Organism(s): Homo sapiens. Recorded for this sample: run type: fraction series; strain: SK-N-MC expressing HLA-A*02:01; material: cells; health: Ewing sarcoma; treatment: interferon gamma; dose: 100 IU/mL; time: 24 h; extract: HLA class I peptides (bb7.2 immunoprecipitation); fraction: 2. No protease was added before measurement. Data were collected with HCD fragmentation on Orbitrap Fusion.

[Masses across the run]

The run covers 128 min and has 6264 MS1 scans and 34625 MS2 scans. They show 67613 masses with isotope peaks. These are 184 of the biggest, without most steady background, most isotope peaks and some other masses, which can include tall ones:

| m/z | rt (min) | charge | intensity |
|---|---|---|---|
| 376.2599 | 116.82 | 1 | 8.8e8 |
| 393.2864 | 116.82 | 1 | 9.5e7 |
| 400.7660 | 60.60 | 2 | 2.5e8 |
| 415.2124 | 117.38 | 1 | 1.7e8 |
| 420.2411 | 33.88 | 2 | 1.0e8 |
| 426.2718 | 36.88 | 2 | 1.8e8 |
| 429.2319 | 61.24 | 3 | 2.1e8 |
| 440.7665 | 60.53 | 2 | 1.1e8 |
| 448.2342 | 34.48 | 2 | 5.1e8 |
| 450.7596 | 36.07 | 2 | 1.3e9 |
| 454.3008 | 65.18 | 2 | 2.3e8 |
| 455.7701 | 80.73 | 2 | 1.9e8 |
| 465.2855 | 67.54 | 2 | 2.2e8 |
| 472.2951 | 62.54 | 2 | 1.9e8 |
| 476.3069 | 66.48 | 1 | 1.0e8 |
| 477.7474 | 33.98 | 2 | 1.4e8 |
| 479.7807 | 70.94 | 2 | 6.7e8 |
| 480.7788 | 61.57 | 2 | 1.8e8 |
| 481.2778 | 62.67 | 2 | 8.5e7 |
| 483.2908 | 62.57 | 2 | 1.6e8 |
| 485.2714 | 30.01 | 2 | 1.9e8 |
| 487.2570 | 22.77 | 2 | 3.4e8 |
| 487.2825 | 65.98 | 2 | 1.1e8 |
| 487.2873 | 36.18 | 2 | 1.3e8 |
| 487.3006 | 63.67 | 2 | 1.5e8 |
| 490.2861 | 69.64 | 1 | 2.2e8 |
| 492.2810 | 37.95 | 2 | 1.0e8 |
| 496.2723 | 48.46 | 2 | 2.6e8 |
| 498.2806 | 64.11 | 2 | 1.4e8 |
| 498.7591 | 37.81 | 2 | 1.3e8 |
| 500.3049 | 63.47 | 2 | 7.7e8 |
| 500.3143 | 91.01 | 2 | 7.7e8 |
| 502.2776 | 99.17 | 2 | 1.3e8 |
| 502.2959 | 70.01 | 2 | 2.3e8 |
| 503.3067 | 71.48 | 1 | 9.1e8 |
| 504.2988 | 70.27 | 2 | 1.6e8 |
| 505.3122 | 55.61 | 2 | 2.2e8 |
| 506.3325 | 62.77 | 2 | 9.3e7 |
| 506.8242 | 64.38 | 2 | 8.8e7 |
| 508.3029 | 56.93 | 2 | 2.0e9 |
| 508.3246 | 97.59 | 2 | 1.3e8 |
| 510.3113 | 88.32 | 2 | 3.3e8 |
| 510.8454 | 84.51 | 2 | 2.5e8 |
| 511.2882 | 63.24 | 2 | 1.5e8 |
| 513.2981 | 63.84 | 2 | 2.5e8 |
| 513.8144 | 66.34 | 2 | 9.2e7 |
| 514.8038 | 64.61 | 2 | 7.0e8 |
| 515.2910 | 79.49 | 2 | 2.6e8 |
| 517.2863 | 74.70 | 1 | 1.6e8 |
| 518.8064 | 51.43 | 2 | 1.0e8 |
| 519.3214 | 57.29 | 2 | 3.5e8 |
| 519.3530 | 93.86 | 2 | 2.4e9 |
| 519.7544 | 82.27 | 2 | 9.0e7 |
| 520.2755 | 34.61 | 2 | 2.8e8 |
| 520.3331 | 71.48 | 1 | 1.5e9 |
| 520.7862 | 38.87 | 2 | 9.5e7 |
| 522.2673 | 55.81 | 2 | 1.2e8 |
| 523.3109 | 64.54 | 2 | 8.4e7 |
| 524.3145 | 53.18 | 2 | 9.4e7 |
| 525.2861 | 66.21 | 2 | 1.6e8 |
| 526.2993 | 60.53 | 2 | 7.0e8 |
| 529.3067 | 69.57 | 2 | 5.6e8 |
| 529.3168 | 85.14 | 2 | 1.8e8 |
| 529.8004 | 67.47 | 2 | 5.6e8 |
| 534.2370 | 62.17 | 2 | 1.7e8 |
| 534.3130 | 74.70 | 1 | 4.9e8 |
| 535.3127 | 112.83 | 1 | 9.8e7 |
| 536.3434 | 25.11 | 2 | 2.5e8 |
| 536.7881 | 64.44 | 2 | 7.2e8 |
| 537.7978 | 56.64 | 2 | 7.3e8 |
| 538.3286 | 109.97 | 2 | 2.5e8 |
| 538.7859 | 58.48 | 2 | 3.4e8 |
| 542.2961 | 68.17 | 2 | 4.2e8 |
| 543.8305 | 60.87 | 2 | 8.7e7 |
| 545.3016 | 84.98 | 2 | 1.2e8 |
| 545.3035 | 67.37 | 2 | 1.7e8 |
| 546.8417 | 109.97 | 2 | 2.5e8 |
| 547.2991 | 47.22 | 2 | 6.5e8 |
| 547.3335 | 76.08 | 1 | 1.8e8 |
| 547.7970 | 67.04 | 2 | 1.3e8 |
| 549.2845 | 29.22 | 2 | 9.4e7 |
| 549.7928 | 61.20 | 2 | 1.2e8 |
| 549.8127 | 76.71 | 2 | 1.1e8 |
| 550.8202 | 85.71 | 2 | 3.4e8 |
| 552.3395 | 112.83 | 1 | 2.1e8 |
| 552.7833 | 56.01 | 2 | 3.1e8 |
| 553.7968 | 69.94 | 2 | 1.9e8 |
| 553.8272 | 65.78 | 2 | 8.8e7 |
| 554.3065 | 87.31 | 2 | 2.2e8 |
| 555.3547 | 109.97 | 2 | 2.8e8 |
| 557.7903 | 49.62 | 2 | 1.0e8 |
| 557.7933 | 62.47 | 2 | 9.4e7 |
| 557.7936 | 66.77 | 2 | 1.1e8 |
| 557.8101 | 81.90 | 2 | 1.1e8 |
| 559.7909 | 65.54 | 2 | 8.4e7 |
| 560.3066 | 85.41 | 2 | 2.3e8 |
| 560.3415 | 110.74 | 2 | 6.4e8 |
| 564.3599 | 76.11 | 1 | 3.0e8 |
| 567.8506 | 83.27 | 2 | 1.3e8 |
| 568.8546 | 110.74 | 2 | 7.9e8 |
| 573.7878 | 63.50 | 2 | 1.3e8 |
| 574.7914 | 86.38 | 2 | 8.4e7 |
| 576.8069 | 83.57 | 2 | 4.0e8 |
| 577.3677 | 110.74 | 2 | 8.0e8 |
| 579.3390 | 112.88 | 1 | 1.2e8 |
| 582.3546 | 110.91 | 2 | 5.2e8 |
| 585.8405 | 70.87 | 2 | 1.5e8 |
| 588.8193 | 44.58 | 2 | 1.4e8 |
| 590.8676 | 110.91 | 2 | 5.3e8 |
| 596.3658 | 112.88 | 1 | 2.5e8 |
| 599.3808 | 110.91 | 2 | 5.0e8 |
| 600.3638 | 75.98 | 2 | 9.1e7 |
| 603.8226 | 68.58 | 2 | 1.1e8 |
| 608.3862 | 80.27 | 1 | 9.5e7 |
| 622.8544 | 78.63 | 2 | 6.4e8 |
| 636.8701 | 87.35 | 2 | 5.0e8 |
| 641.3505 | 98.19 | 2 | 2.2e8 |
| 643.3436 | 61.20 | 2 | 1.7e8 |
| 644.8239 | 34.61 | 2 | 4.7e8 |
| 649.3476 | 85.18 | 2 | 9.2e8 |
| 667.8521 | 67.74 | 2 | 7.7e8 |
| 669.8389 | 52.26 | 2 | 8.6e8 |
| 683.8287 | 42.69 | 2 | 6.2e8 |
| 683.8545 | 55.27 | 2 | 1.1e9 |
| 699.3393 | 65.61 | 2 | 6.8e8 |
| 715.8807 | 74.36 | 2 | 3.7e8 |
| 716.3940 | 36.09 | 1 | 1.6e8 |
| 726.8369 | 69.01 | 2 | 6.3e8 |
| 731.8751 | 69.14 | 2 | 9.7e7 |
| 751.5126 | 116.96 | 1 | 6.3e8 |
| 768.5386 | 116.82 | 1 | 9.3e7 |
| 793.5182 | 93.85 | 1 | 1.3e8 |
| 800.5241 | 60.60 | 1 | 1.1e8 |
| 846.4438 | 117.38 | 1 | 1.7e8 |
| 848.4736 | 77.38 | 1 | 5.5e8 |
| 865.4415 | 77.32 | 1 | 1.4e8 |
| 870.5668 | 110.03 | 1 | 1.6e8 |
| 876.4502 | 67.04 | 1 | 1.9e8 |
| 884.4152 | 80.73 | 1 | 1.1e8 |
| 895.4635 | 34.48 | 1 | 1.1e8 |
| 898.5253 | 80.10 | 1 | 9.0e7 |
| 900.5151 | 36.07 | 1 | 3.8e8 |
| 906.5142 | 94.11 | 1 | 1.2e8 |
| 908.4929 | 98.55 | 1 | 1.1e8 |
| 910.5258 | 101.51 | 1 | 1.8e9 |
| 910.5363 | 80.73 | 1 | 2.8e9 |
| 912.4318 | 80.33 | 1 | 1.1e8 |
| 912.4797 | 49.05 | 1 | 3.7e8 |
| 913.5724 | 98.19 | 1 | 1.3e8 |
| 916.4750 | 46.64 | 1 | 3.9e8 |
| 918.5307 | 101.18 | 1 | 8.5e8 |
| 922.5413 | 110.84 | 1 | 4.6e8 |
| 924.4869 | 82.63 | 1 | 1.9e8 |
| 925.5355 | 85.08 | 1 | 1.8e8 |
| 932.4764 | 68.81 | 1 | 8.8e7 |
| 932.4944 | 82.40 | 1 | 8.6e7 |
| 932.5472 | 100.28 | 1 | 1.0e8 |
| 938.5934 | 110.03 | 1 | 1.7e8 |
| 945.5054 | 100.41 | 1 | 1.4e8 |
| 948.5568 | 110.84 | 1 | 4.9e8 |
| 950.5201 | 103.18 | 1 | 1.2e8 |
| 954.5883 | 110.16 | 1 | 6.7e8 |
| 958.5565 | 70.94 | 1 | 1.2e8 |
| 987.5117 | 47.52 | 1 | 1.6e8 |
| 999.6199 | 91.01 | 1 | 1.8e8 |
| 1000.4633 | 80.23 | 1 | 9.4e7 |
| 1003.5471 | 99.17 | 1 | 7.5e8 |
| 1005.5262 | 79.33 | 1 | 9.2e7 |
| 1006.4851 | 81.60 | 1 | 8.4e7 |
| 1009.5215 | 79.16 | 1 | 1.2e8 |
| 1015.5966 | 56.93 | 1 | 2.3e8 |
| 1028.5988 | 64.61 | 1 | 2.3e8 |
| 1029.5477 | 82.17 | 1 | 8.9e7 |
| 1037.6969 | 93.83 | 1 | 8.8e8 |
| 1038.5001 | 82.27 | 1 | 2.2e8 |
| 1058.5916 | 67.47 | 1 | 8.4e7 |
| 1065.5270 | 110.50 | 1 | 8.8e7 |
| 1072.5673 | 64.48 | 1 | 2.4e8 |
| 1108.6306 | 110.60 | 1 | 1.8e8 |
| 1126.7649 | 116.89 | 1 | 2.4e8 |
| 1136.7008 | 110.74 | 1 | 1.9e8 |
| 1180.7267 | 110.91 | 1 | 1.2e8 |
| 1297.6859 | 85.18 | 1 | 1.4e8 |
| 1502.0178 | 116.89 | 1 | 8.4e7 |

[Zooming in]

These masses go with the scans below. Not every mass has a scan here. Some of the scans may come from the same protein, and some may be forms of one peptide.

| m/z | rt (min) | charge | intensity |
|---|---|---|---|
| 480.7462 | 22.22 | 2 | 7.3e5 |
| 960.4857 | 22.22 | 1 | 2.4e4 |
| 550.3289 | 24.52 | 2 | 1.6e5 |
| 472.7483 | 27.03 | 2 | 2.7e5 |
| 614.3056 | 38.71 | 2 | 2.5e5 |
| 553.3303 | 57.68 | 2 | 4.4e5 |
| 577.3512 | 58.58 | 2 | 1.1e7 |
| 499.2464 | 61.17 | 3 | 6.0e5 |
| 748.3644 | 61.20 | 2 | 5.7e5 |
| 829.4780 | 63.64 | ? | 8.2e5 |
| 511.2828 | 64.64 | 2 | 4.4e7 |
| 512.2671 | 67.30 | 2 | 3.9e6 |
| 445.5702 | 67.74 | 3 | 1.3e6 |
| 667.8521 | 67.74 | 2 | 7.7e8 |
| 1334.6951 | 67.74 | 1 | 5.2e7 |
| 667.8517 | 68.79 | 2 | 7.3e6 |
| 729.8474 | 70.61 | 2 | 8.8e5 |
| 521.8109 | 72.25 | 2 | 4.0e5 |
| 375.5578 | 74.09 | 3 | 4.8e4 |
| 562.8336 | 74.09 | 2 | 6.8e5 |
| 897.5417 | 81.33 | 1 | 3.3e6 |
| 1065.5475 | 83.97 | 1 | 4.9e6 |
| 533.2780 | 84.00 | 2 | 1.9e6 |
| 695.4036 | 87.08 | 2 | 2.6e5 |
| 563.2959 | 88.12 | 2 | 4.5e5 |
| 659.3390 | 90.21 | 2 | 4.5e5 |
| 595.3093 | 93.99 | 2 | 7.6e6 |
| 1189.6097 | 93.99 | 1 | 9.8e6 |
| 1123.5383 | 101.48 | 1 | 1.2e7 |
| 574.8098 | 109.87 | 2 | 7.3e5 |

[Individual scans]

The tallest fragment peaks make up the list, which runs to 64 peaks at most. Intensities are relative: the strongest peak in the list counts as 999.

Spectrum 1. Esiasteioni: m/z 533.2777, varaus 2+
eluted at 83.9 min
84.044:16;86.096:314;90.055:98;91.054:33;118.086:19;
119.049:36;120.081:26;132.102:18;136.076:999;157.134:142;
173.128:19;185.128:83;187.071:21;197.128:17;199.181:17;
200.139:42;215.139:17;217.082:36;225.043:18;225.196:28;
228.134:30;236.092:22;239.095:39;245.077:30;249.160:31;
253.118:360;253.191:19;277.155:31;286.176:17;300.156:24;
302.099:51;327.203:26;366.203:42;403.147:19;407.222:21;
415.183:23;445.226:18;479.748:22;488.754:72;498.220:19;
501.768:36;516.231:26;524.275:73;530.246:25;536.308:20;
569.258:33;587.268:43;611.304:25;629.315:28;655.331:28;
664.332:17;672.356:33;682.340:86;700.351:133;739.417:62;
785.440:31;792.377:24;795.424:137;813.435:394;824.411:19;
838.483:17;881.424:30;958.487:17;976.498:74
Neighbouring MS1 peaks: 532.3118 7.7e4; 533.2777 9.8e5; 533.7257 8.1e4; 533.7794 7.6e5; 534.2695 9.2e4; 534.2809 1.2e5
Explained peaks: {"136.076": "immonium Y", "813.435": "b8", "253.118": "y2", "86.096": "immonium L/I", "157.134": "a2", "795.424": "b8-18", "700.351": "b7", "90.055": "y1", "682.340": "b7-18", "185.128": "b2", "976.498": "b9", "524.275": "precursor-18^2", "302.099": "DEG internal", "587.268": "b6", "366.203": "y3", "217.082": "TD internal", "569.258": "b6-18", "672.356": "a7", "277.155": "LY internal", "785.440": "a8", "249.160": "LY-28 internal", "245.077": "DE internal", "881.424": "y8", "530.246": "b5", "300.156": "EGL internal", "415.183": "DEGL internal", "187.071": "EG internal", "536.308": "y5", "403.147": "TDEG internal", "197.128": "LT-18 internal", "215.139": "LT internal", "286.176": "b3", "958.487": "b9-18", "84.044": "immonium E-18"}
Shortlist:
#1 ALTDEGLLYA: confident

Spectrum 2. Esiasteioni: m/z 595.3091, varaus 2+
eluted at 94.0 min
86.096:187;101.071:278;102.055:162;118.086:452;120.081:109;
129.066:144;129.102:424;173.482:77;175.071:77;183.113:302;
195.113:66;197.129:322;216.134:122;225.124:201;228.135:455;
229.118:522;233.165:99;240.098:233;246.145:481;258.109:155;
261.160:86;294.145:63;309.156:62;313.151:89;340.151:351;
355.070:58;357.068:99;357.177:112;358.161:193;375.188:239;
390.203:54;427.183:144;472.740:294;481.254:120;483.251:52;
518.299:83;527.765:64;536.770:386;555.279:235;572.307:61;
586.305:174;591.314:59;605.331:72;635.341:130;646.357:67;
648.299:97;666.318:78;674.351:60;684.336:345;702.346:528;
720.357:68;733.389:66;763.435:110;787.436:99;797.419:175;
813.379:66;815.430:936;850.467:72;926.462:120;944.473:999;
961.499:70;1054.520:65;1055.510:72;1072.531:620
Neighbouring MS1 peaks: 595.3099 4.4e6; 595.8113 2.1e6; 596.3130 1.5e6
Explained peaks: {"944.473": "b8", "815.430": "b7", "1072.531": "b9", "702.346": "b6", "229.118": "y2-17", "246.145": "y2", "228.135": "y2-18", "118.086": "y1", "536.770": "b9^2", "340.151": "b3", "684.336": "b6-18", "197.129": "a2", "472.740": "b8^2", "101.071": "immonium Q", "375.188": "y3", "555.279": "b5", "240.098": "EQ-18 internal", "225.124": "b2", "358.161": "y3-17", "86.096": "immonium L/I", "797.419": "b7-18", "586.305": "precursor-18^2", "102.055": "immonium E", "258.109": "EQ internal", "427.183": "b4", "635.341": "y5", "216.134": "SK internal", "926.462": "b8-18", "357.177": "y3-18", "763.435": "y6", "120.081": "immonium F", "787.436": "a7", "233.165": "FL-28 internal", "261.160": "FL internal", "518.299": "KFLE internal", "850.467": "y7", "1055.510": "b9-17", "1054.520": "b9-18", "527.765": "b9-18^2", "674.351": "a6", "390.203": "FLE internal", "483.251": "y8^2"}
Shortlist:
#1 [Gln->pyro-Glu]-QLDSKFLEQV: confident

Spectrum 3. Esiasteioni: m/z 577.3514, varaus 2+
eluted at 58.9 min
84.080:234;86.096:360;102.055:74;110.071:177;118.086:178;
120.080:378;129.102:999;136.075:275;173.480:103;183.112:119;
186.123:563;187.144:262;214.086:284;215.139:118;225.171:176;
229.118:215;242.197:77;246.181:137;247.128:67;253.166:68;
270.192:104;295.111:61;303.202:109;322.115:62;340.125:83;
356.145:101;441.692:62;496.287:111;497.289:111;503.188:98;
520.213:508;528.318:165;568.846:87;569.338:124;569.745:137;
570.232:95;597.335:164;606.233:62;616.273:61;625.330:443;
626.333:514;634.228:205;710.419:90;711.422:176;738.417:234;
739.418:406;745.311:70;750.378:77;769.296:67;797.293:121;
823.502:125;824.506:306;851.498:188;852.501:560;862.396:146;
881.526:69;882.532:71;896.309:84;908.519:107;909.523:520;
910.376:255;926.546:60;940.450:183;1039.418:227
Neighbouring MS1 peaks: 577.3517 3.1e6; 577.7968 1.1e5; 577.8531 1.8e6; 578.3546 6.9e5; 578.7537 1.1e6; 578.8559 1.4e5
Explained peaks: {"625.330": "b5", "86.096": "immonium L/I", "84.080": "immonium K-17", "738.417": "b6", "851.498": "b7", "118.086": "y1", "597.335": "a5", "246.181": "y2", "823.502": "a7", "496.287": "b4", "303.202": "y3", "908.519": "b8", "270.192": "b2", "710.419": "a6", "242.197": "a2", "102.055": "immonium E", "253.166": "b2-17"}
Shortlist:
#1 RIPEEILGKV: confident

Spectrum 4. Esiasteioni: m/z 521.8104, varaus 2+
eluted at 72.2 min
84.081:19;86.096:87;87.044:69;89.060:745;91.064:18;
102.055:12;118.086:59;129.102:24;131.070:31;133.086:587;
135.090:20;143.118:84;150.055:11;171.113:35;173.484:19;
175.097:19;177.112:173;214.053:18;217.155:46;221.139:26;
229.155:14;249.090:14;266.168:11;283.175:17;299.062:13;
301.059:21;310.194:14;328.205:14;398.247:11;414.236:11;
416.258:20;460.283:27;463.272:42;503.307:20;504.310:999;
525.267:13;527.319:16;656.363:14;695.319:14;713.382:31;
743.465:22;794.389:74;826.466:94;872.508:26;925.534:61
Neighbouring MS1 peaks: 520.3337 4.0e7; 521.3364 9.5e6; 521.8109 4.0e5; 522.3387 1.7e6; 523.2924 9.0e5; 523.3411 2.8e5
Explained peaks: {"826.466": "b8", "86.096": "immonium L/I", "143.118": "a2", "925.534": "b9", "118.086": "y1", "217.155": "y2", "463.272": "b9^2", "171.113": "b2", "713.382": "b7", "872.508": "y8", "743.465": "y7", "84.081": "immonium K-17", "102.055": "immonium E"}
Shortlist:
#1 GLEDGKLIVV: confident

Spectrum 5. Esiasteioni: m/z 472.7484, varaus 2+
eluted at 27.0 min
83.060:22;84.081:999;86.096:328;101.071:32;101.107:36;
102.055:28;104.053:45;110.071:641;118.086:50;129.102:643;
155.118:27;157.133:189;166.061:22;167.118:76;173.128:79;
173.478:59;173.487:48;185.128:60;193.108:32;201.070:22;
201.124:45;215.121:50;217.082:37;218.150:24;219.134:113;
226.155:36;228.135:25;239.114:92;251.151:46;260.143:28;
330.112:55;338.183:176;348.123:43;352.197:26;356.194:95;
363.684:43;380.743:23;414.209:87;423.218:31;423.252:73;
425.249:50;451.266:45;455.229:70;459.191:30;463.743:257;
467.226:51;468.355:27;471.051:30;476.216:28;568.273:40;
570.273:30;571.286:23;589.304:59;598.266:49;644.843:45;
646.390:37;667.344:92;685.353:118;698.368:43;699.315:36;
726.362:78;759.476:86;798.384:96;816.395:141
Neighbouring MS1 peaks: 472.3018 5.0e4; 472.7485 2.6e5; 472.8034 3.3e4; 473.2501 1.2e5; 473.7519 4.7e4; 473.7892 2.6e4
Explained peaks: {"84.081": "immonium K-17", "110.071": "immonium H", "86.096": "immonium L/I", "463.743": "precursor-18^2", "338.183": "y3-18", "816.395": "y7", "685.353": "y6", "219.134": "y2", "798.384": "y7-18", "356.194": "y3", "667.344": "y6-18", "239.114": "HT internal", "414.209": "b7^2", "726.362": "b6", "589.304": "b5", "330.112": "MSE-18 internal", "467.226": "SEIH internal", "118.086": "y1", "251.151": "IH internal", "201.124": "y2-18", "104.053": "immonium M", "451.266": "y4-18", "348.123": "MSE internal", "363.684": "b6^2", "698.368": "a6", "217.082": "SE internal", "101.107": "a1", "459.191": "b4-17", "476.216": "b4", "260.143": "b2", "102.055": "immonium E", "352.197": "IHT internal", "571.286": "b5-18"}
Shortlist:
#1 KMSEIHTV: confident

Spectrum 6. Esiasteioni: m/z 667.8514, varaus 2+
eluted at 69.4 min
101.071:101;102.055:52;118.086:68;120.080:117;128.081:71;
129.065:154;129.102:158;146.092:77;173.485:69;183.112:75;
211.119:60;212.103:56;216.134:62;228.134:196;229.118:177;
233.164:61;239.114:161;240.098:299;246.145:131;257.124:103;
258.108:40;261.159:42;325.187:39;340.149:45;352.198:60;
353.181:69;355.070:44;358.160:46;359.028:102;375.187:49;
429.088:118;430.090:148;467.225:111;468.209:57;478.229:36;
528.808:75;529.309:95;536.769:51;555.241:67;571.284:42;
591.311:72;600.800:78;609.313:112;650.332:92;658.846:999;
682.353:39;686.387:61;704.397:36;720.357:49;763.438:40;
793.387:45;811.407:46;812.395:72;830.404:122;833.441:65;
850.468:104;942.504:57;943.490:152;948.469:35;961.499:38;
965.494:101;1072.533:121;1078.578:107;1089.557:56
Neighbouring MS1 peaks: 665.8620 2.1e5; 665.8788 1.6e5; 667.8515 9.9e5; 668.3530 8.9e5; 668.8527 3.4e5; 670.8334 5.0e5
Against scan 2, the neutral mass is about 145.08 Da heavier. Recurring here: that scan's y1, y2, y3, y6 and y7. Moved by the same mass, divided by the ion's charge: that scan's b8 to 1089.557 (b9 here), b9^2 to 609.313 (b10^2 here).
Explained peaks: {"658.846": "precursor-18^2", "240.098": "b2-17", "228.134": "y2-18", "229.118": "y2-17", "239.114": "b2-18", "943.490": "b8-17", "246.145": "y2", "830.404": "b7-17", "1072.533": "b9-17", "120.080": "immonium F", "609.313": "b10^2", "467.225": "b4-18", "1078.578": "y9", "850.468": "y7", "257.124": "b2", "965.494": "y8", "101.071": "a1", "600.800": "b10-17^2", "353.181": "b3-17", "118.086": "y1", "555.241": "b5-17", "833.441": "y7-17", "216.134": "SK internal", "233.164": "FL-28 internal", "352.198": "b3-18", "942.504": "b8-18", "468.209": "b4-17", "1089.557": "b9", "102.055": "immonium E", "536.769": "b9-17^2", "375.187": "y3", "358.160": "y3-17", "261.159": "FL internal", "763.438": "y6", "258.108": "EQ internal", "682.353": "b6-18", "478.229": "DSKF internal", "948.469": "y8-17"}
Shortlist:
#1 QQLDSKFLEQV: confident

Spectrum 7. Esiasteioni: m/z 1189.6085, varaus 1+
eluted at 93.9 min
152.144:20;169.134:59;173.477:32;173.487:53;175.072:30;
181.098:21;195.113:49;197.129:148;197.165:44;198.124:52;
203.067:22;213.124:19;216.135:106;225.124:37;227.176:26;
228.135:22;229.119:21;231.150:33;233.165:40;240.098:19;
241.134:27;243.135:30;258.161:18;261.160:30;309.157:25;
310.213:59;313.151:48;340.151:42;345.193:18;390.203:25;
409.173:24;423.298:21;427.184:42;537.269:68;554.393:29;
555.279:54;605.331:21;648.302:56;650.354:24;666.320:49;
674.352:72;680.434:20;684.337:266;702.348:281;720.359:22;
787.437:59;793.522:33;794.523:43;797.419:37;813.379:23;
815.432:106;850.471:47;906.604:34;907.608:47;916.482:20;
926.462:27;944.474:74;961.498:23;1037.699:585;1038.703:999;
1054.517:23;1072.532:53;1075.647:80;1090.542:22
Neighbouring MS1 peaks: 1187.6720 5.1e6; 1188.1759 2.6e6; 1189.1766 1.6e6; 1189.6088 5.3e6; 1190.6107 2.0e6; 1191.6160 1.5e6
Same neutral mass as scan 2, at another charge and at about the same time. Recurring here: that scan's b3, b4, b5, b6, b7, b8, b9 and y7.
Explained peaks: {"702.348": "b6", "684.337": "b6-18", "197.129": "a2", "815.432": "b7", "944.474": "b8", "674.352": "a6", "537.269": "b5-18", "787.437": "a7", "555.279": "b5", "1072.532": "b9", "850.471": "y7", "340.151": "b3", "427.184": "b4", "225.124": "b2", "797.419": "b7-18", "926.462": "b8-18", "390.203": "FLE internal", "1054.517": "b9-18", "228.135": "y2-18", "916.482": "a8"}
Shortlist:
#1 [Gln->pyro-Glu]-QLDSKFLEQV: confident

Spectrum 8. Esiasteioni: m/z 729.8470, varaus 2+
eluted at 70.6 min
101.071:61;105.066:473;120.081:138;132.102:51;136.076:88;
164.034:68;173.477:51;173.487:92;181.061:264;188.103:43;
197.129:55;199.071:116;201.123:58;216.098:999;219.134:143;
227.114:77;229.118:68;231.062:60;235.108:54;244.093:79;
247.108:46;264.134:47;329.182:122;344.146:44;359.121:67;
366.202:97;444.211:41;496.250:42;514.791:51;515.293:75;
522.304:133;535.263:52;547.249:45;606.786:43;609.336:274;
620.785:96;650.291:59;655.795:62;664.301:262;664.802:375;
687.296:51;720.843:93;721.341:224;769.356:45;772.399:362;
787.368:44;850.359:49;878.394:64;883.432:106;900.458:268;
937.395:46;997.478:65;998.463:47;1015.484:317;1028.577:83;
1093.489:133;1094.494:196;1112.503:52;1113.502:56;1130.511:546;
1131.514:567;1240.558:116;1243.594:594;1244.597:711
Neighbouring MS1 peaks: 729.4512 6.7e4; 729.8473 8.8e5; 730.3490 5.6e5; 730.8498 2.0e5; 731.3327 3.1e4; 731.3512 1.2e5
Explained peaks: {"216.098": "b2", "1244.597": "y10+i", "1243.594": "y10", "1131.514": "y9+i", "1130.511": "y9", "664.802": "b11^2+i", "772.399": "y6", "1015.484": "y8", "609.336": "y5", "900.458": "y7", "664.301": "b11^2", "219.134": "y2", "120.081": "immonium F", "1093.489": "b9", "522.304": "y4", "329.182": "b3", "1240.558": "b10", "199.071": "b2-17", "883.432": "y7-17", "366.202": "y3", "620.785": "b10^2", "720.843": "precursor-18^2", "136.076": "immonium Y", "244.093": "DQ internal", "229.118": "LD internal", "359.121": "DDQ internal", "997.478": "y8-18", "101.071": "immonium Q", "231.062": "DD internal", "201.123": "y2-18", "1113.502": "y9-18+i", "235.108": "FS internal", "535.263": "QYSR internal", "1112.503": "y9-18", "132.102": "y1", "687.296": "b6", "850.359": "b7", "998.463": "y8-17", "937.395": "b8", "547.249": "b9^2", "344.146": "LDD internal", "188.103": "a2", "444.211": "b4"}
Shortlist:
#1 SQLDDQYSRFSL: confident

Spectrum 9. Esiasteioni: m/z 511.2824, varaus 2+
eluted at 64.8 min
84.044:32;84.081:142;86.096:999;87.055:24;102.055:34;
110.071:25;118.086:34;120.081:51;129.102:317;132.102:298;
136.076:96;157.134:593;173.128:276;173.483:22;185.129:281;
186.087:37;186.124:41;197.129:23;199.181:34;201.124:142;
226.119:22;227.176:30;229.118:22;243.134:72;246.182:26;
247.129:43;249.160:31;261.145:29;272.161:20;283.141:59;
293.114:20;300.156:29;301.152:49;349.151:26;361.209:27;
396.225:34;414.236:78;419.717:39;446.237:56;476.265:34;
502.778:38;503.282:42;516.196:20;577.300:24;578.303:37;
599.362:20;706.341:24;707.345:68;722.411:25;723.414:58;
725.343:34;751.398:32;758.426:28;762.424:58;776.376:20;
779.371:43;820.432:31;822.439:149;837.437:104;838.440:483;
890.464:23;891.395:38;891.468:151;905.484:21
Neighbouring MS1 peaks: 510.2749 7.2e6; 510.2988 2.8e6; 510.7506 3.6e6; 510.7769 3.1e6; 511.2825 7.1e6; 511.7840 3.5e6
Explained peaks: {"86.096": "immonium L/I", "157.134": "a2", "132.102": "y1", "185.129": "b2", "201.124": "LD-28 internal", "84.081": "immonium K-17", "837.437": "y7", "136.076": "immonium Y", "414.236": "LDGK internal", "243.134": "y2-18", "301.152": "DGK internal", "186.124": "GK internal", "102.055": "immonium E", "84.044": "immonium E-18", "261.145": "y2", "300.156": "b3", "722.411": "y6", "890.464": "b8", "229.118": "LD internal", "293.114": "YE internal", "272.161": "a3"}
Shortlist:
#1 ALDGKIYEL: tentative
#2 IADKISFDL: doubtful

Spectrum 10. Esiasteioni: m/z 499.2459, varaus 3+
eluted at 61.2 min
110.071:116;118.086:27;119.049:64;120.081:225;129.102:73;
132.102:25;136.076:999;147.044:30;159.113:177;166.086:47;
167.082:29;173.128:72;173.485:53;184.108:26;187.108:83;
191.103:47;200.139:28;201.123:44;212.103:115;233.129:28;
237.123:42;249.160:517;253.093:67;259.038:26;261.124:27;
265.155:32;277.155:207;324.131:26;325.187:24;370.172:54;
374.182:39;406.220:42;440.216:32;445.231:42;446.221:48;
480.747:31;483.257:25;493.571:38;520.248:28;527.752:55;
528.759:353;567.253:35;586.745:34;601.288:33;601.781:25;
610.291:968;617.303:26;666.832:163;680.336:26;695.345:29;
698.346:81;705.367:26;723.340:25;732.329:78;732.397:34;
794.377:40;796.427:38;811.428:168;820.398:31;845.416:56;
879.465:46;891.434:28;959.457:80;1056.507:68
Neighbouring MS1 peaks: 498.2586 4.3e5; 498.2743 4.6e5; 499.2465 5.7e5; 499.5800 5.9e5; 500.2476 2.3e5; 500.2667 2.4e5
Explained peaks: {"136.076": "immonium Y", "610.291": "y10^2", "249.160": "a2", "528.759": "y9^2", "120.081": "immonium F", "277.155": "b2", "666.832": "y11^2", "110.071": "immonium H", "212.103": "PN internal", "959.457": "y8", "732.329": "y6", "1056.507": "y9", "253.093": "DH internal", "845.416": "y7", "166.086": "y1", "237.123": "y2", "374.182": "y3", "493.571": "precursor-17^3", "601.288": "y10-18^2", "440.216": "b3", "233.129": "YP-28 internal", "520.248": "y9-17^2", "261.124": "YP internal", "184.108": "PN-28 internal", "324.131": "DHA internal", "617.303": "y5", "601.781": "y10-17^2", "325.187": "PNI internal"}
Shortlist:
#1 YLYPNIDKDHAF: confident

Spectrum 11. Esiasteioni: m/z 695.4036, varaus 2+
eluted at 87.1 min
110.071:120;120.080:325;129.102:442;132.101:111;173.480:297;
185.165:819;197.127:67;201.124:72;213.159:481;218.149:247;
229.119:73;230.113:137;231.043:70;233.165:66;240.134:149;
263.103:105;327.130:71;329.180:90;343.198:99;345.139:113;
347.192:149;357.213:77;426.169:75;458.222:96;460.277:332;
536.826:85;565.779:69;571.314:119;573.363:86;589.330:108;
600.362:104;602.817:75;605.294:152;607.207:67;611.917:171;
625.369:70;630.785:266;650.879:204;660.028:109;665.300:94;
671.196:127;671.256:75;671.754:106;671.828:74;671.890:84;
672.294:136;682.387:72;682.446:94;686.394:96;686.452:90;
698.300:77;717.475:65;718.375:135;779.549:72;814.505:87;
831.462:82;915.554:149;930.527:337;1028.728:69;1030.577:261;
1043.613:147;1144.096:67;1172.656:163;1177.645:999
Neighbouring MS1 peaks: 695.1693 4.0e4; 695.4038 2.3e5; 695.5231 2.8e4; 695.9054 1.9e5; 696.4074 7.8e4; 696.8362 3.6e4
Explained peaks: {"1177.645": "y10", "185.165": "a2", "213.159": "b2", "930.527": "b8", "460.277": "y4", "120.080": "immonium F", "1030.577": "y9", "218.149": "y2", "650.879": "b11^2", "1172.656": "b10", "915.554": "y8", "347.192": "y3", "1043.613": "b9", "230.113": "TQ internal", "345.139": "DTQ internal", "589.330": "y10^2", "263.103": "FD internal", "343.198": "TQL internal", "458.222": "DTQL internal", "686.394": "precursor-18^2", "329.180": "y3-18", "686.452": "y6", "814.505": "y7", "573.363": "y5", "201.124": "y2-17", "327.130": "DTQ-18 internal"}
Shortlist:
#1 VLFDTQLIIEKA: confident

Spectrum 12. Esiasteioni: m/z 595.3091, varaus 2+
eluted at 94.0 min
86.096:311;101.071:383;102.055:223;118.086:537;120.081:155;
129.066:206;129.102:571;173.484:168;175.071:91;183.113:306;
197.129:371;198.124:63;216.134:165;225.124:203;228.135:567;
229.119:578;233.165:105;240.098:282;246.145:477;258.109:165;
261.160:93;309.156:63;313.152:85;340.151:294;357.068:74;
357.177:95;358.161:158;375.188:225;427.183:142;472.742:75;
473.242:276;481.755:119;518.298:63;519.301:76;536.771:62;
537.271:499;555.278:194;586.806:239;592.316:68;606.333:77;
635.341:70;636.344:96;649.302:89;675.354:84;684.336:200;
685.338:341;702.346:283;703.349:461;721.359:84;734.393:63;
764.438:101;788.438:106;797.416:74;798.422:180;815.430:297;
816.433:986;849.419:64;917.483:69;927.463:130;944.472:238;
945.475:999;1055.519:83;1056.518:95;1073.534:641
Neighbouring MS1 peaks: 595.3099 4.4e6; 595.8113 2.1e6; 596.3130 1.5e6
The same precursor as scan 2 and at about the same time. The peaks in common include scan 2's b7, b8, b8^2, b9^2, y1, y2, y3 and y5.
Explained peaks: {"229.119": "y2-17", "228.135": "y2-18", "118.086": "y1", "537.271": "b5-18", "246.145": "y2", "101.071": "immonium Q", "197.129": "a2", "86.096": "immonium L/I", "815.430": "b7", "340.151": "b3", "702.346": "b6", "240.098": "EQ-18 internal", "944.472": "b8", "375.188": "y3", "102.055": "immonium E", "225.124": "b2", "684.336": "b6-18", "555.278": "b5", "216.134": "SK internal", "258.109": "EQ internal", "358.161": "y3-17", "120.081": "immonium F", "427.183": "b4", "233.165": "FL-28 internal", "357.177": "y3-18", "261.160": "FL internal", "472.742": "b8^2", "797.416": "b7-18", "635.341": "y5", "518.298": "KFLE internal", "198.124": "SK-18 internal", "536.771": "b9^2"}
Shortlist:
#1 [Gln->pyro-Glu]-QLDSKFLEQV: confident

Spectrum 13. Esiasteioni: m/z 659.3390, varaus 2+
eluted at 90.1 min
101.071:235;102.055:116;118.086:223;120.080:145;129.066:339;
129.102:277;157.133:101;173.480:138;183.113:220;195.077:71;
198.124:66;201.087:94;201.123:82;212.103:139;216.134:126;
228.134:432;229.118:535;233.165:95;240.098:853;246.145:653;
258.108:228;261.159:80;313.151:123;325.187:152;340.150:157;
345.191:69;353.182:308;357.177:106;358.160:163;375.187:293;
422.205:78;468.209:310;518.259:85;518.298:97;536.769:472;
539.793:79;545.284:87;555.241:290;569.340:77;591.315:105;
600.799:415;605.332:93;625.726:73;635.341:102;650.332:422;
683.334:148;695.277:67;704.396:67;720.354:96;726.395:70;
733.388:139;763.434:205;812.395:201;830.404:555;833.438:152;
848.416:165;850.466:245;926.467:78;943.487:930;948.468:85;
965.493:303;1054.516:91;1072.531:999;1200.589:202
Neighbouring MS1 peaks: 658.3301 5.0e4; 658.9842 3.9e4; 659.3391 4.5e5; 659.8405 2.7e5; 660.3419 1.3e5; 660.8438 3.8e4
Against scan 6, the neutral mass is about 17.02 Da lighter. The peaks in common include that scan's y1, y2, y3, y6, y7 and y8. Shifted by that mass, divided by the ion's charge: scan 6's b2 to 240.098, b9 to 1072.531, b10^2 to 600.799.
Explained peaks: {"1072.531": "b9", "943.487": "b8", "240.098": "b2", "246.145": "y2", "830.404": "b7", "229.118": "y2-17", "536.769": "b9^2", "228.134": "y2-18", "650.332": "precursor-18^2", "600.799": "b10^2", "468.209": "b4", "353.182": "b3", "965.493": "y8", "375.187": "y3", "555.241": "b5", "850.466": "y7", "101.071": "immonium Q", "258.108": "EQ internal", "118.086": "y1", "763.434": "y6", "1200.589": "b10", "812.395": "b7-18", "358.160": "y3-17", "325.187": "a3", "833.438": "y7-17", "683.334": "b6", "120.080": "immonium F", "212.103": "a2", "216.134": "SK internal", "102.055": "immonium E", "357.177": "y3-18", "635.341": "y5", "518.298": "KFLE internal", "233.165": "FL-28 internal", "1054.516": "b9-18", "948.468": "y8-17", "518.259": "FLEQ internal", "261.159": "FL internal", "539.793": "y9^2", "926.467": "b8-17", "198.124": "SK-18 internal"}
Shortlist:
#1 [Gln->pyro-Glu]-QQLDSKFLEQV: confident

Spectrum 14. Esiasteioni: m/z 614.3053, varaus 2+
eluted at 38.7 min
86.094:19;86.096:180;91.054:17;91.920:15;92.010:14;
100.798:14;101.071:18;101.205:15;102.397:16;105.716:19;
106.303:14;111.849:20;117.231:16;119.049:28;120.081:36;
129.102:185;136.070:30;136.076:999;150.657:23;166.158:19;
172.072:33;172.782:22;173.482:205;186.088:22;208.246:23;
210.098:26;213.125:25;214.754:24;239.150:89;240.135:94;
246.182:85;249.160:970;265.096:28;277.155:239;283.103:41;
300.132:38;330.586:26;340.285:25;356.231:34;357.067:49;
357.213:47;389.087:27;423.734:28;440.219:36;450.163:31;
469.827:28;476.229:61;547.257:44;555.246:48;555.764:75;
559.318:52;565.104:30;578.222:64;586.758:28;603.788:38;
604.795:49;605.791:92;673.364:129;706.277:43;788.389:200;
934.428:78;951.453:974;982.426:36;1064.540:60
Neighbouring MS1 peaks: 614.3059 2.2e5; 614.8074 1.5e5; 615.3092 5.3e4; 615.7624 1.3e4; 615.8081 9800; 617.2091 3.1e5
Explained peaks: {"136.076": "immonium Y", "951.453": "y8", "249.160": "a2", "277.155": "b2", "788.389": "y7", "86.096": "immonium L/I", "673.364": "y6", "605.791": "precursor-17^2", "246.182": "y2", "934.428": "y8-17", "555.764": "b9^2", "476.229": "y8^2", "1064.540": "y9", "559.318": "y5", "555.246": "b4", "357.213": "y3-17", "547.257": "b9-17^2", "300.132": "NGQ internal", "440.219": "b3", "982.426": "b8", "356.231": "y3-18", "172.072": "NG internal", "450.163": "YDNG internal", "186.088": "GQ internal", "101.071": "immonium Q"}
Shortlist:
#1 YIYDNGQQKV: confident

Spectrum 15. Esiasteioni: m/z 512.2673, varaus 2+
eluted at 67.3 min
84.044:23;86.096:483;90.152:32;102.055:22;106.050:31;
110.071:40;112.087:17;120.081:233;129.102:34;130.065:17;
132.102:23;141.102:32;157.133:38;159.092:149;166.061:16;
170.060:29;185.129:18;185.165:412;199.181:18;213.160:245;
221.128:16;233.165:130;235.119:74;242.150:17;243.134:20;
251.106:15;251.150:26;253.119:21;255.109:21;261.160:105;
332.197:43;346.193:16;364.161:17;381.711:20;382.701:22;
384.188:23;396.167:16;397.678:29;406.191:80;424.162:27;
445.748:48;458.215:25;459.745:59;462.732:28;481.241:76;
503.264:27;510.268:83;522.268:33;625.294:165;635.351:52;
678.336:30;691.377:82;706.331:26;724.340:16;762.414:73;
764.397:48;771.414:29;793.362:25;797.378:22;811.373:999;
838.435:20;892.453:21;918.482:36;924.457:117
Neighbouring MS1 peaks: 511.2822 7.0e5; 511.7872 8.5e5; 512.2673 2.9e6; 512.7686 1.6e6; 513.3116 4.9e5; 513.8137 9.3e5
Explained peaks: {"811.373": "y6", "86.096": "immonium L/I", "185.165": "a2", "213.160": "b2", "120.081": "immonium F", "625.294": "y5", "159.092": "immonium W", "924.457": "y7", "510.268": "y4", "406.191": "y6^2", "459.745": "b7^2", "918.482": "b7", "106.050": "y1", "397.678": "y6-17^2", "771.414": "b6", "462.732": "y7^2", "503.264": "precursor-18^2", "458.215": "WDR internal", "793.362": "y6-18", "253.119": "y2", "112.087": "immonium R-17"}
Shortlist:
#1 VLWDRTFS: confident

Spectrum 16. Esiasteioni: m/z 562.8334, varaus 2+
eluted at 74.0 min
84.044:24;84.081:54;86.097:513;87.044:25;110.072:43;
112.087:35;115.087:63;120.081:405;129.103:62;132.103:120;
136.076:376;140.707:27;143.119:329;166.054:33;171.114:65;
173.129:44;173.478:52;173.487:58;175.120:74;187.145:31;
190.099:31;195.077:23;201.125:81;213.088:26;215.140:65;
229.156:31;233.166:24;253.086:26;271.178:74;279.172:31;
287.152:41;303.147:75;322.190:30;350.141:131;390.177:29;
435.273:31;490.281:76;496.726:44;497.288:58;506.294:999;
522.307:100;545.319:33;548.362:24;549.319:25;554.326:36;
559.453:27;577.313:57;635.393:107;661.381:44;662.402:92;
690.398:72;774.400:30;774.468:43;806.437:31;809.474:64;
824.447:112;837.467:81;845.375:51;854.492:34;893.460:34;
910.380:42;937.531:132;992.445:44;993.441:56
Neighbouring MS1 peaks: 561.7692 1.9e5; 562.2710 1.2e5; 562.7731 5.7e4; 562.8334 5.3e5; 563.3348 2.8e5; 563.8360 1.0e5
Explained peaks: {"86.097": "immonium L/I", "120.081": "immonium F", "136.076": "immonium Y", "143.119": "a2", "937.531": "y7-17", "132.103": "y1", "635.393": "y5", "662.402": "a6", "201.125": "SI internal", "837.467": "b7", "490.281": "b4", "271.178": "y2-17", "690.398": "b6", "171.114": "b2", "809.474": "a7", "497.288": "b8^2", "577.313": "b5", "173.129": "SI-28 internal", "774.468": "y6-17", "554.326": "precursor-17^2", "112.087": "immonium R-17", "435.273": "y3", "549.319": "a5", "548.362": "y4"}
Shortlist:
#1 GLYRSIFRL: confident

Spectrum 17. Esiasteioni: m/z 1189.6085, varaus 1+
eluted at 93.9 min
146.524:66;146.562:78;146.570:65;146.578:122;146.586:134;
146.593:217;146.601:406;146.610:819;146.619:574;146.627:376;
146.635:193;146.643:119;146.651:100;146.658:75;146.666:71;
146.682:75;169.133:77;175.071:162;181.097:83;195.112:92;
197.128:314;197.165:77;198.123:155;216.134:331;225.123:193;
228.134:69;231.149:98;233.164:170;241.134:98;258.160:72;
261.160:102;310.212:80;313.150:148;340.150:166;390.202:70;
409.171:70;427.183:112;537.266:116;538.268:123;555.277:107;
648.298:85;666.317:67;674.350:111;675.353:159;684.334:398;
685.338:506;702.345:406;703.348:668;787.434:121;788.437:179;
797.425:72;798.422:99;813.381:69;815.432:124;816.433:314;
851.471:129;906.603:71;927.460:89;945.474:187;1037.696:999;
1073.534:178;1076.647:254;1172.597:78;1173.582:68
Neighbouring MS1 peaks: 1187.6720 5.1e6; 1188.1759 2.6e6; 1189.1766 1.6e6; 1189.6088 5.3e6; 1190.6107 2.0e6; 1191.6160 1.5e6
Same precursor as scan 7 and at about the same time. The peaks in common include scan 7's b2, b3, b4, b5, b6 and b7.
Explained peaks: {"702.345": "b6", "684.334": "b6-18", "197.128": "a2", "225.123": "b2", "340.150": "b3", "815.432": "b7", "787.434": "a7", "537.266": "b5-18", "427.183": "b4", "674.350": "a6", "555.277": "b5", "797.425": "b7-18", "228.134": "y2-18"}
Shortlist:
#1 [Gln->pyro-Glu]-QLDSKFLEQV: confident

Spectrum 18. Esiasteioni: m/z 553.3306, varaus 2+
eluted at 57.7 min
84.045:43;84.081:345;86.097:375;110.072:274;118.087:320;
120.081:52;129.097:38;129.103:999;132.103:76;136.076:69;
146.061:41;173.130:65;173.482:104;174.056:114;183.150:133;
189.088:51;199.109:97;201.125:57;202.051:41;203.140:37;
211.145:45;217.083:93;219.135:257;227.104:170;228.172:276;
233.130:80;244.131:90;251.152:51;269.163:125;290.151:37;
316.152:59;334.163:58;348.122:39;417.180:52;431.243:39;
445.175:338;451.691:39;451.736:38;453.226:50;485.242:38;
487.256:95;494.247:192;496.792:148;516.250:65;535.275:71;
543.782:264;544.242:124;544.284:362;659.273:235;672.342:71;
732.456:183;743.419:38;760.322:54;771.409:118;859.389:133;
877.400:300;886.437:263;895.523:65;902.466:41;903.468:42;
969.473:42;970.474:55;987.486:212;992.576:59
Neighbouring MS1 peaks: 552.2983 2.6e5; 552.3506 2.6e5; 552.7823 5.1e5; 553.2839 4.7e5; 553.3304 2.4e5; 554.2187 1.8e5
Explained peaks: {"86.097": "immonium L/I", "110.072": "immonium H", "732.456": "y6", "496.792": "y8^2", "183.150": "a2", "269.163": "y2", "132.103": "y1", "136.076": "immonium Y", "895.523": "y7", "992.576": "y8", "251.152": "y2-18", "211.145": "b2"}
Shortlist:
#1 IPYPRPIHL: fairly confident

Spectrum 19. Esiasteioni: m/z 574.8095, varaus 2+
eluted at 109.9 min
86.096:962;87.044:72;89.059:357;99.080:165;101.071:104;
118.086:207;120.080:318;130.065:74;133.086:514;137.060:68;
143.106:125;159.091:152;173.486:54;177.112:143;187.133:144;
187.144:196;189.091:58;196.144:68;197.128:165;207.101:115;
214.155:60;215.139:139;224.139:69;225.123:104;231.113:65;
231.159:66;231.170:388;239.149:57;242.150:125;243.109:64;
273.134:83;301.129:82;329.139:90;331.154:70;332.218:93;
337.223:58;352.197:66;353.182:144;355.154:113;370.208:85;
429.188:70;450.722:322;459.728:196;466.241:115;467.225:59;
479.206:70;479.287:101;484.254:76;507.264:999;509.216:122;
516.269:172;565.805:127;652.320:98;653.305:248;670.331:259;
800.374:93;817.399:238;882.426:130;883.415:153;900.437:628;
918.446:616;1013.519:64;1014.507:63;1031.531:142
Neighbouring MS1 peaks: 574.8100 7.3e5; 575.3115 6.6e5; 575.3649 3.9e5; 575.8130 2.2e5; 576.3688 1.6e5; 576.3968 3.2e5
Explained peaks: {"86.096": "immonium L/I", "900.437": "b7-18", "918.446": "b7", "231.170": "y2", "120.080": "immonium F", "670.331": "b5", "653.305": "b5-17", "817.399": "b6", "118.086": "y1", "187.144": "TI-28 internal", "197.128": "TI-18 internal", "159.091": "immonium W", "353.182": "b3-17", "1031.531": "b8", "215.139": "TI internal", "565.805": "precursor-18^2", "242.150": "b2", "466.241": "b4-18", "225.123": "b2-17", "101.071": "a1", "479.287": "y4", "652.320": "b5-18", "332.218": "y3", "800.374": "b6-17", "370.208": "b3", "273.134": "NW-28 internal", "301.129": "NW internal", "484.254": "b4", "429.188": "QNW internal", "224.139": "b2-18", "352.197": "b3-18", "243.109": "QN internal", "1013.519": "b8-18", "1014.507": "b8-17", "214.155": "a2", "467.225": "b4-17"}
Shortlist:
#1 QLQNWFTIV: confident

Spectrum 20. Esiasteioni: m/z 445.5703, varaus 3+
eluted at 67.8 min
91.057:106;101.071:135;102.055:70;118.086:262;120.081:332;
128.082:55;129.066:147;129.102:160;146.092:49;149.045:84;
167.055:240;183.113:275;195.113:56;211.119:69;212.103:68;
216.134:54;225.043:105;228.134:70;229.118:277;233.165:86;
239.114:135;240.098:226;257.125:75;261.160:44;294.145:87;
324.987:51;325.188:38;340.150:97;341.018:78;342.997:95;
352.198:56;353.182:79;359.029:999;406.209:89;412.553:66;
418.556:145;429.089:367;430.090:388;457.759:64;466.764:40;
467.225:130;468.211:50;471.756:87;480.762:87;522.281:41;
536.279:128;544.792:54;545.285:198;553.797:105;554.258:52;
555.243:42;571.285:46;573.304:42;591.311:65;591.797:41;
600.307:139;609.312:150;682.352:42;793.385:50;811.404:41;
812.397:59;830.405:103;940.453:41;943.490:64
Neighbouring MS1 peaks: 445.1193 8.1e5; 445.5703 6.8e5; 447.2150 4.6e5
Same neutral mass as scan 6, at another charge, but 2 min earlier. The peaks in common include scan 6's b2, b10^2 and y1.
Explained peaks: {"120.081": "immonium F", "229.118": "y2-17", "118.086": "y1", "240.098": "b2-17", "545.285": "b9^2", "609.312": "b10^2", "600.307": "b10-18^2", "101.071": "a1", "239.114": "b2-18", "467.225": "b4-18", "536.279": "b9-18^2", "830.405": "b7-17", "480.762": "b8^2", "471.756": "b8-18^2", "353.182": "b3-17", "257.125": "b2", "228.134": "y2-18", "102.055": "immonium E", "943.490": "b8-17", "352.198": "b3-18", "554.258": "b5-18", "468.211": "b4-17", "682.352": "b6-18", "555.243": "b5-17"}
Shortlist:
#1 QQLDSKFLEQV: fairly confident

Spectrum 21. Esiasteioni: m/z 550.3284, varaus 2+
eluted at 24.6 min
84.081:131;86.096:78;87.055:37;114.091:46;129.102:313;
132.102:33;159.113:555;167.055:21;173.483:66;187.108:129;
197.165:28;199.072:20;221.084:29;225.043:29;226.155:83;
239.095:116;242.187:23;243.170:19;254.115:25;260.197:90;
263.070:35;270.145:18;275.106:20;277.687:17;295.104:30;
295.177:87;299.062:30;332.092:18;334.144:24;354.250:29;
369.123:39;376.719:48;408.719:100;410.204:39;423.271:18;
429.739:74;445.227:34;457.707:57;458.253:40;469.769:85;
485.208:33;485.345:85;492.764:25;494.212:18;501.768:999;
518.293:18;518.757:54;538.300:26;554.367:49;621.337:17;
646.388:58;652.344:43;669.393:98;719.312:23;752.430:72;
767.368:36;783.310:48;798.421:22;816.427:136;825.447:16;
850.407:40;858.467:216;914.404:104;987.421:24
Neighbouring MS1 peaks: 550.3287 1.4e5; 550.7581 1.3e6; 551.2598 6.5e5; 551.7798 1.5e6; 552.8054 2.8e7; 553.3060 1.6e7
Explained peaks: {"858.467": "y7", "84.081": "immonium K-17", "86.096": "immonium L/I", "429.739": "y7^2", "646.388": "y5", "114.091": "y1-18", "132.102": "y1", "242.187": "b2", "518.293": "y4"}
Shortlist:
#1 KIPDKTERL: leaning

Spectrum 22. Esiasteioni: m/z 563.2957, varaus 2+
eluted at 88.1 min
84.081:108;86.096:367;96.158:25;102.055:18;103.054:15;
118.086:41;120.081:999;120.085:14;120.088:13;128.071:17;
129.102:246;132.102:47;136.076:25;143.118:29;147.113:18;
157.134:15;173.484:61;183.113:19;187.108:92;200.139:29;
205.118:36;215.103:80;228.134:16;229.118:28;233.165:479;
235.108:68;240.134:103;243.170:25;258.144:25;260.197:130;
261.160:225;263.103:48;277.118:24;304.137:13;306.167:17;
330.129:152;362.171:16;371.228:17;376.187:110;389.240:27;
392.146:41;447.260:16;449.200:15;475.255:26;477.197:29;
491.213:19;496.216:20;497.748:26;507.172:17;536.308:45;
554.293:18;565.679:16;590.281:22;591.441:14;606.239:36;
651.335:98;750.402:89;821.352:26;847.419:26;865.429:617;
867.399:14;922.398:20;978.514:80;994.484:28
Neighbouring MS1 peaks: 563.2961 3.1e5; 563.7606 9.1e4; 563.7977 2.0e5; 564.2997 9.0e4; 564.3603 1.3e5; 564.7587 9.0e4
Explained peaks: {"120.081": "immonium F", "865.429": "y7", "233.165": "a2", "86.096": "immonium L/I", "261.160": "b2", "330.129": "DVD internal", "260.197": "y2", "376.187": "b3", "84.081": "immonium K-17", "240.134": "EK-18 internal", "651.335": "y5", "187.108": "DV-28 internal", "750.402": "y6", "215.103": "DV internal", "978.514": "y8", "235.108": "DF-28 internal", "263.103": "DF internal", "132.102": "y1", "536.308": "y4", "392.146": "DFE internal", "477.197": "DVDF internal", "994.484": "b8", "229.118": "LD internal", "389.240": "y3", "497.748": "b8^2", "475.255": "b4", "847.419": "y7-18", "258.144": "EK internal", "243.170": "y2-17", "277.118": "FE internal", "590.281": "b5", "491.213": "VDFE internal", "102.055": "immonium E", "554.293": "precursor-18^2", "371.228": "y3-18", "362.171": "VDF internal", "447.260": "a4"}
Shortlist:
#1 FLDVDFEKL: confident

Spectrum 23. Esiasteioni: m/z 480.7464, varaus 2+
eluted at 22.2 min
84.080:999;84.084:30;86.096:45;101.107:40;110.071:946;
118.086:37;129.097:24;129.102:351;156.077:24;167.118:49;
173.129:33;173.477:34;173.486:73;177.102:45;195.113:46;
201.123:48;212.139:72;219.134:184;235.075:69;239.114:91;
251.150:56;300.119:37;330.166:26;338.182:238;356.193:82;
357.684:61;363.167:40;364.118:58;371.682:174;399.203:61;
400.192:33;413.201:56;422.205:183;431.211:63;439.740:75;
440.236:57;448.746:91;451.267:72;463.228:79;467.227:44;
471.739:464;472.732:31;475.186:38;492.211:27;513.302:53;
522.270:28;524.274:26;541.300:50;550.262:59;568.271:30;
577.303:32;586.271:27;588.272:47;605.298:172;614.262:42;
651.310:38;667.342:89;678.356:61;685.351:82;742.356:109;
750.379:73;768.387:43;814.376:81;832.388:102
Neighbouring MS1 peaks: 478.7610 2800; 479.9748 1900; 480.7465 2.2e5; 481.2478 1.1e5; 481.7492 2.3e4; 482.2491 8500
Against scan 5, this peptide measures about 16.00 Da heavier. The peaks in common include that scan's y1, y2, y3 and y6. Moved by the same mass, divided by the ion's charge: that scan's b4 to 492.211, b5 to 605.298, b6 to 742.356, b6^2 to 371.682, b7^2 to 422.205.
Explained peaks: {"84.080": "immonium K-17", "110.071": "immonium H", "471.739": "precursor-18^2", "338.182": "y3-18", "219.134": "y2", "422.205": "b7^2", "371.682": "b6^2", "605.298": "b5", "742.356": "b6", "832.388": "y7", "239.114": "HT internal", "448.746": "precursor-64^2", "667.342": "y6-18", "356.193": "y3", "685.351": "y6", "814.376": "y7-18", "212.139": "b2-64", "451.267": "y4-18", "235.075": "M[Oxidation]S internal", "678.356": "b6-64", "364.118": "M[Oxidation]SE internal", "413.201": "b7-18^2", "251.150": "IH internal", "541.300": "b5-64", "201.123": "y2-18", "588.272": "b5-17", "86.096": "immonium L/I", "467.227": "SEIH internal", "768.387": "y7-64", "363.167": "b3", "101.107": "a1", "475.186": "b4-17", "118.086": "y1", "577.303": "a5", "492.211": "b4", "330.166": "SEI internal"}
Shortlist:
#1 KM[Oxidation]SEIHTV: confident

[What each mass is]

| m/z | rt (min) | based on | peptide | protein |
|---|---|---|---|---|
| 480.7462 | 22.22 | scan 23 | KM[Oxidation]SEIHTV | ARHGAP5 |
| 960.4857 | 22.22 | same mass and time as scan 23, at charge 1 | KM[Oxidation]SEIHTV | ARHGAP5 |
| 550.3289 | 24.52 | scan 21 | KIPDKTERL (uncertain) | ARHGAP5, if the peptide is right |
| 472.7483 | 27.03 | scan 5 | KMSEIHTV | ARHGAP5 |
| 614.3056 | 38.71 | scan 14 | YIYDNGQQKV | NBEAL1 |
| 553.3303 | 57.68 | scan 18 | IPYPRPIHL | LYRM1 |
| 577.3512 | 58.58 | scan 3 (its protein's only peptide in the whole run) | RIPEEILGKV | MAP2K2 (rests on one peptide) |
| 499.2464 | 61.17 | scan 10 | YLYPNIDKDHAF | STAT1 |
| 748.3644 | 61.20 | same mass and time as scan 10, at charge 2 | YLYPNIDKDHAF | STAT1 |
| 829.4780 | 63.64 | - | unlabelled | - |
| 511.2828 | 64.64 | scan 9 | ALDGKIYEL (uncertain) | ARHGAP5, if the peptide is right |
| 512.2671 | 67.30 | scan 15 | VLWDRTFS | STAT1 |
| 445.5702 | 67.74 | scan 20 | QQLDSKFLEQV | STAT1 |
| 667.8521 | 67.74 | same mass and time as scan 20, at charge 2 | QQLDSKFLEQV | STAT1 |
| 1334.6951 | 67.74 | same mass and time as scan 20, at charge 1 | QQLDSKFLEQV | STAT1 |
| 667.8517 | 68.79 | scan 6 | QQLDSKFLEQV | STAT1 |
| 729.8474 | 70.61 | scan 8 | SQLDDQYSRFSL | STAT1 |
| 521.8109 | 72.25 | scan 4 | GLEDGKLIVV | NBEAL1 (or a close relative) |
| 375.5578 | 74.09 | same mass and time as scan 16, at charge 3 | GLYRSIFRL | LYRM1 |
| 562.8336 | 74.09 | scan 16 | GLYRSIFRL | LYRM1 |
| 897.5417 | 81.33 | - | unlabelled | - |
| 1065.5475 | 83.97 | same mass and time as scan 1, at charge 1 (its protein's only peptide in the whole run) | ALTDEGLLYA | RCBTB1 (rests on one peptide) |
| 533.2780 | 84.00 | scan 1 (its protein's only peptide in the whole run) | ALTDEGLLYA | RCBTB1 (rests on one peptide) |
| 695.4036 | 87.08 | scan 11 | VLFDTQLIIEKA | TMBIM6 |
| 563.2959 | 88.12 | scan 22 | FLDVDFEKL | NBEAL1 |
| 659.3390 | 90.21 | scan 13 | [Gln->pyro-Glu]-QQLDSKFLEQV | STAT1 |
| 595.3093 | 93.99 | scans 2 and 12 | [Gln->pyro-Glu]-QLDSKFLEQV | STAT1 |
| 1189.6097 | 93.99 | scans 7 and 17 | [Gln->pyro-Glu]-QLDSKFLEQV | STAT1 |
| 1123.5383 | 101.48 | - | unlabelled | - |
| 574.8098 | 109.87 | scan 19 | QLQNWFTIV | STAT1 |

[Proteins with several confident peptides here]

- Scans 2, 6, 7, 8, 10, 12, 13, 15, 17, 19 and 20: 6 peptides of Signal transducer and activator of transcription 1-alpha/beta (STAT1, P42224). These scans cover residues 8-18, 62-73, 258-266, 300-307 and 666-677 of its 750 residues.
- Scans 4, 14 and 22: 3 peptides of Neurobeachin-like protein 1 (NBEAL1, Q6ZS30). These scans cover residues 37-45, 685-694 and 2645-2654 of its 2694 residues. 1 of the peptides could also come from a close relative.
- Scans 16 and 18: 2 peptides of LYR motif-containing protein 1 (LYRM1, O43325). These scans cover residues 11-19 and 79-87 of its 122 residues.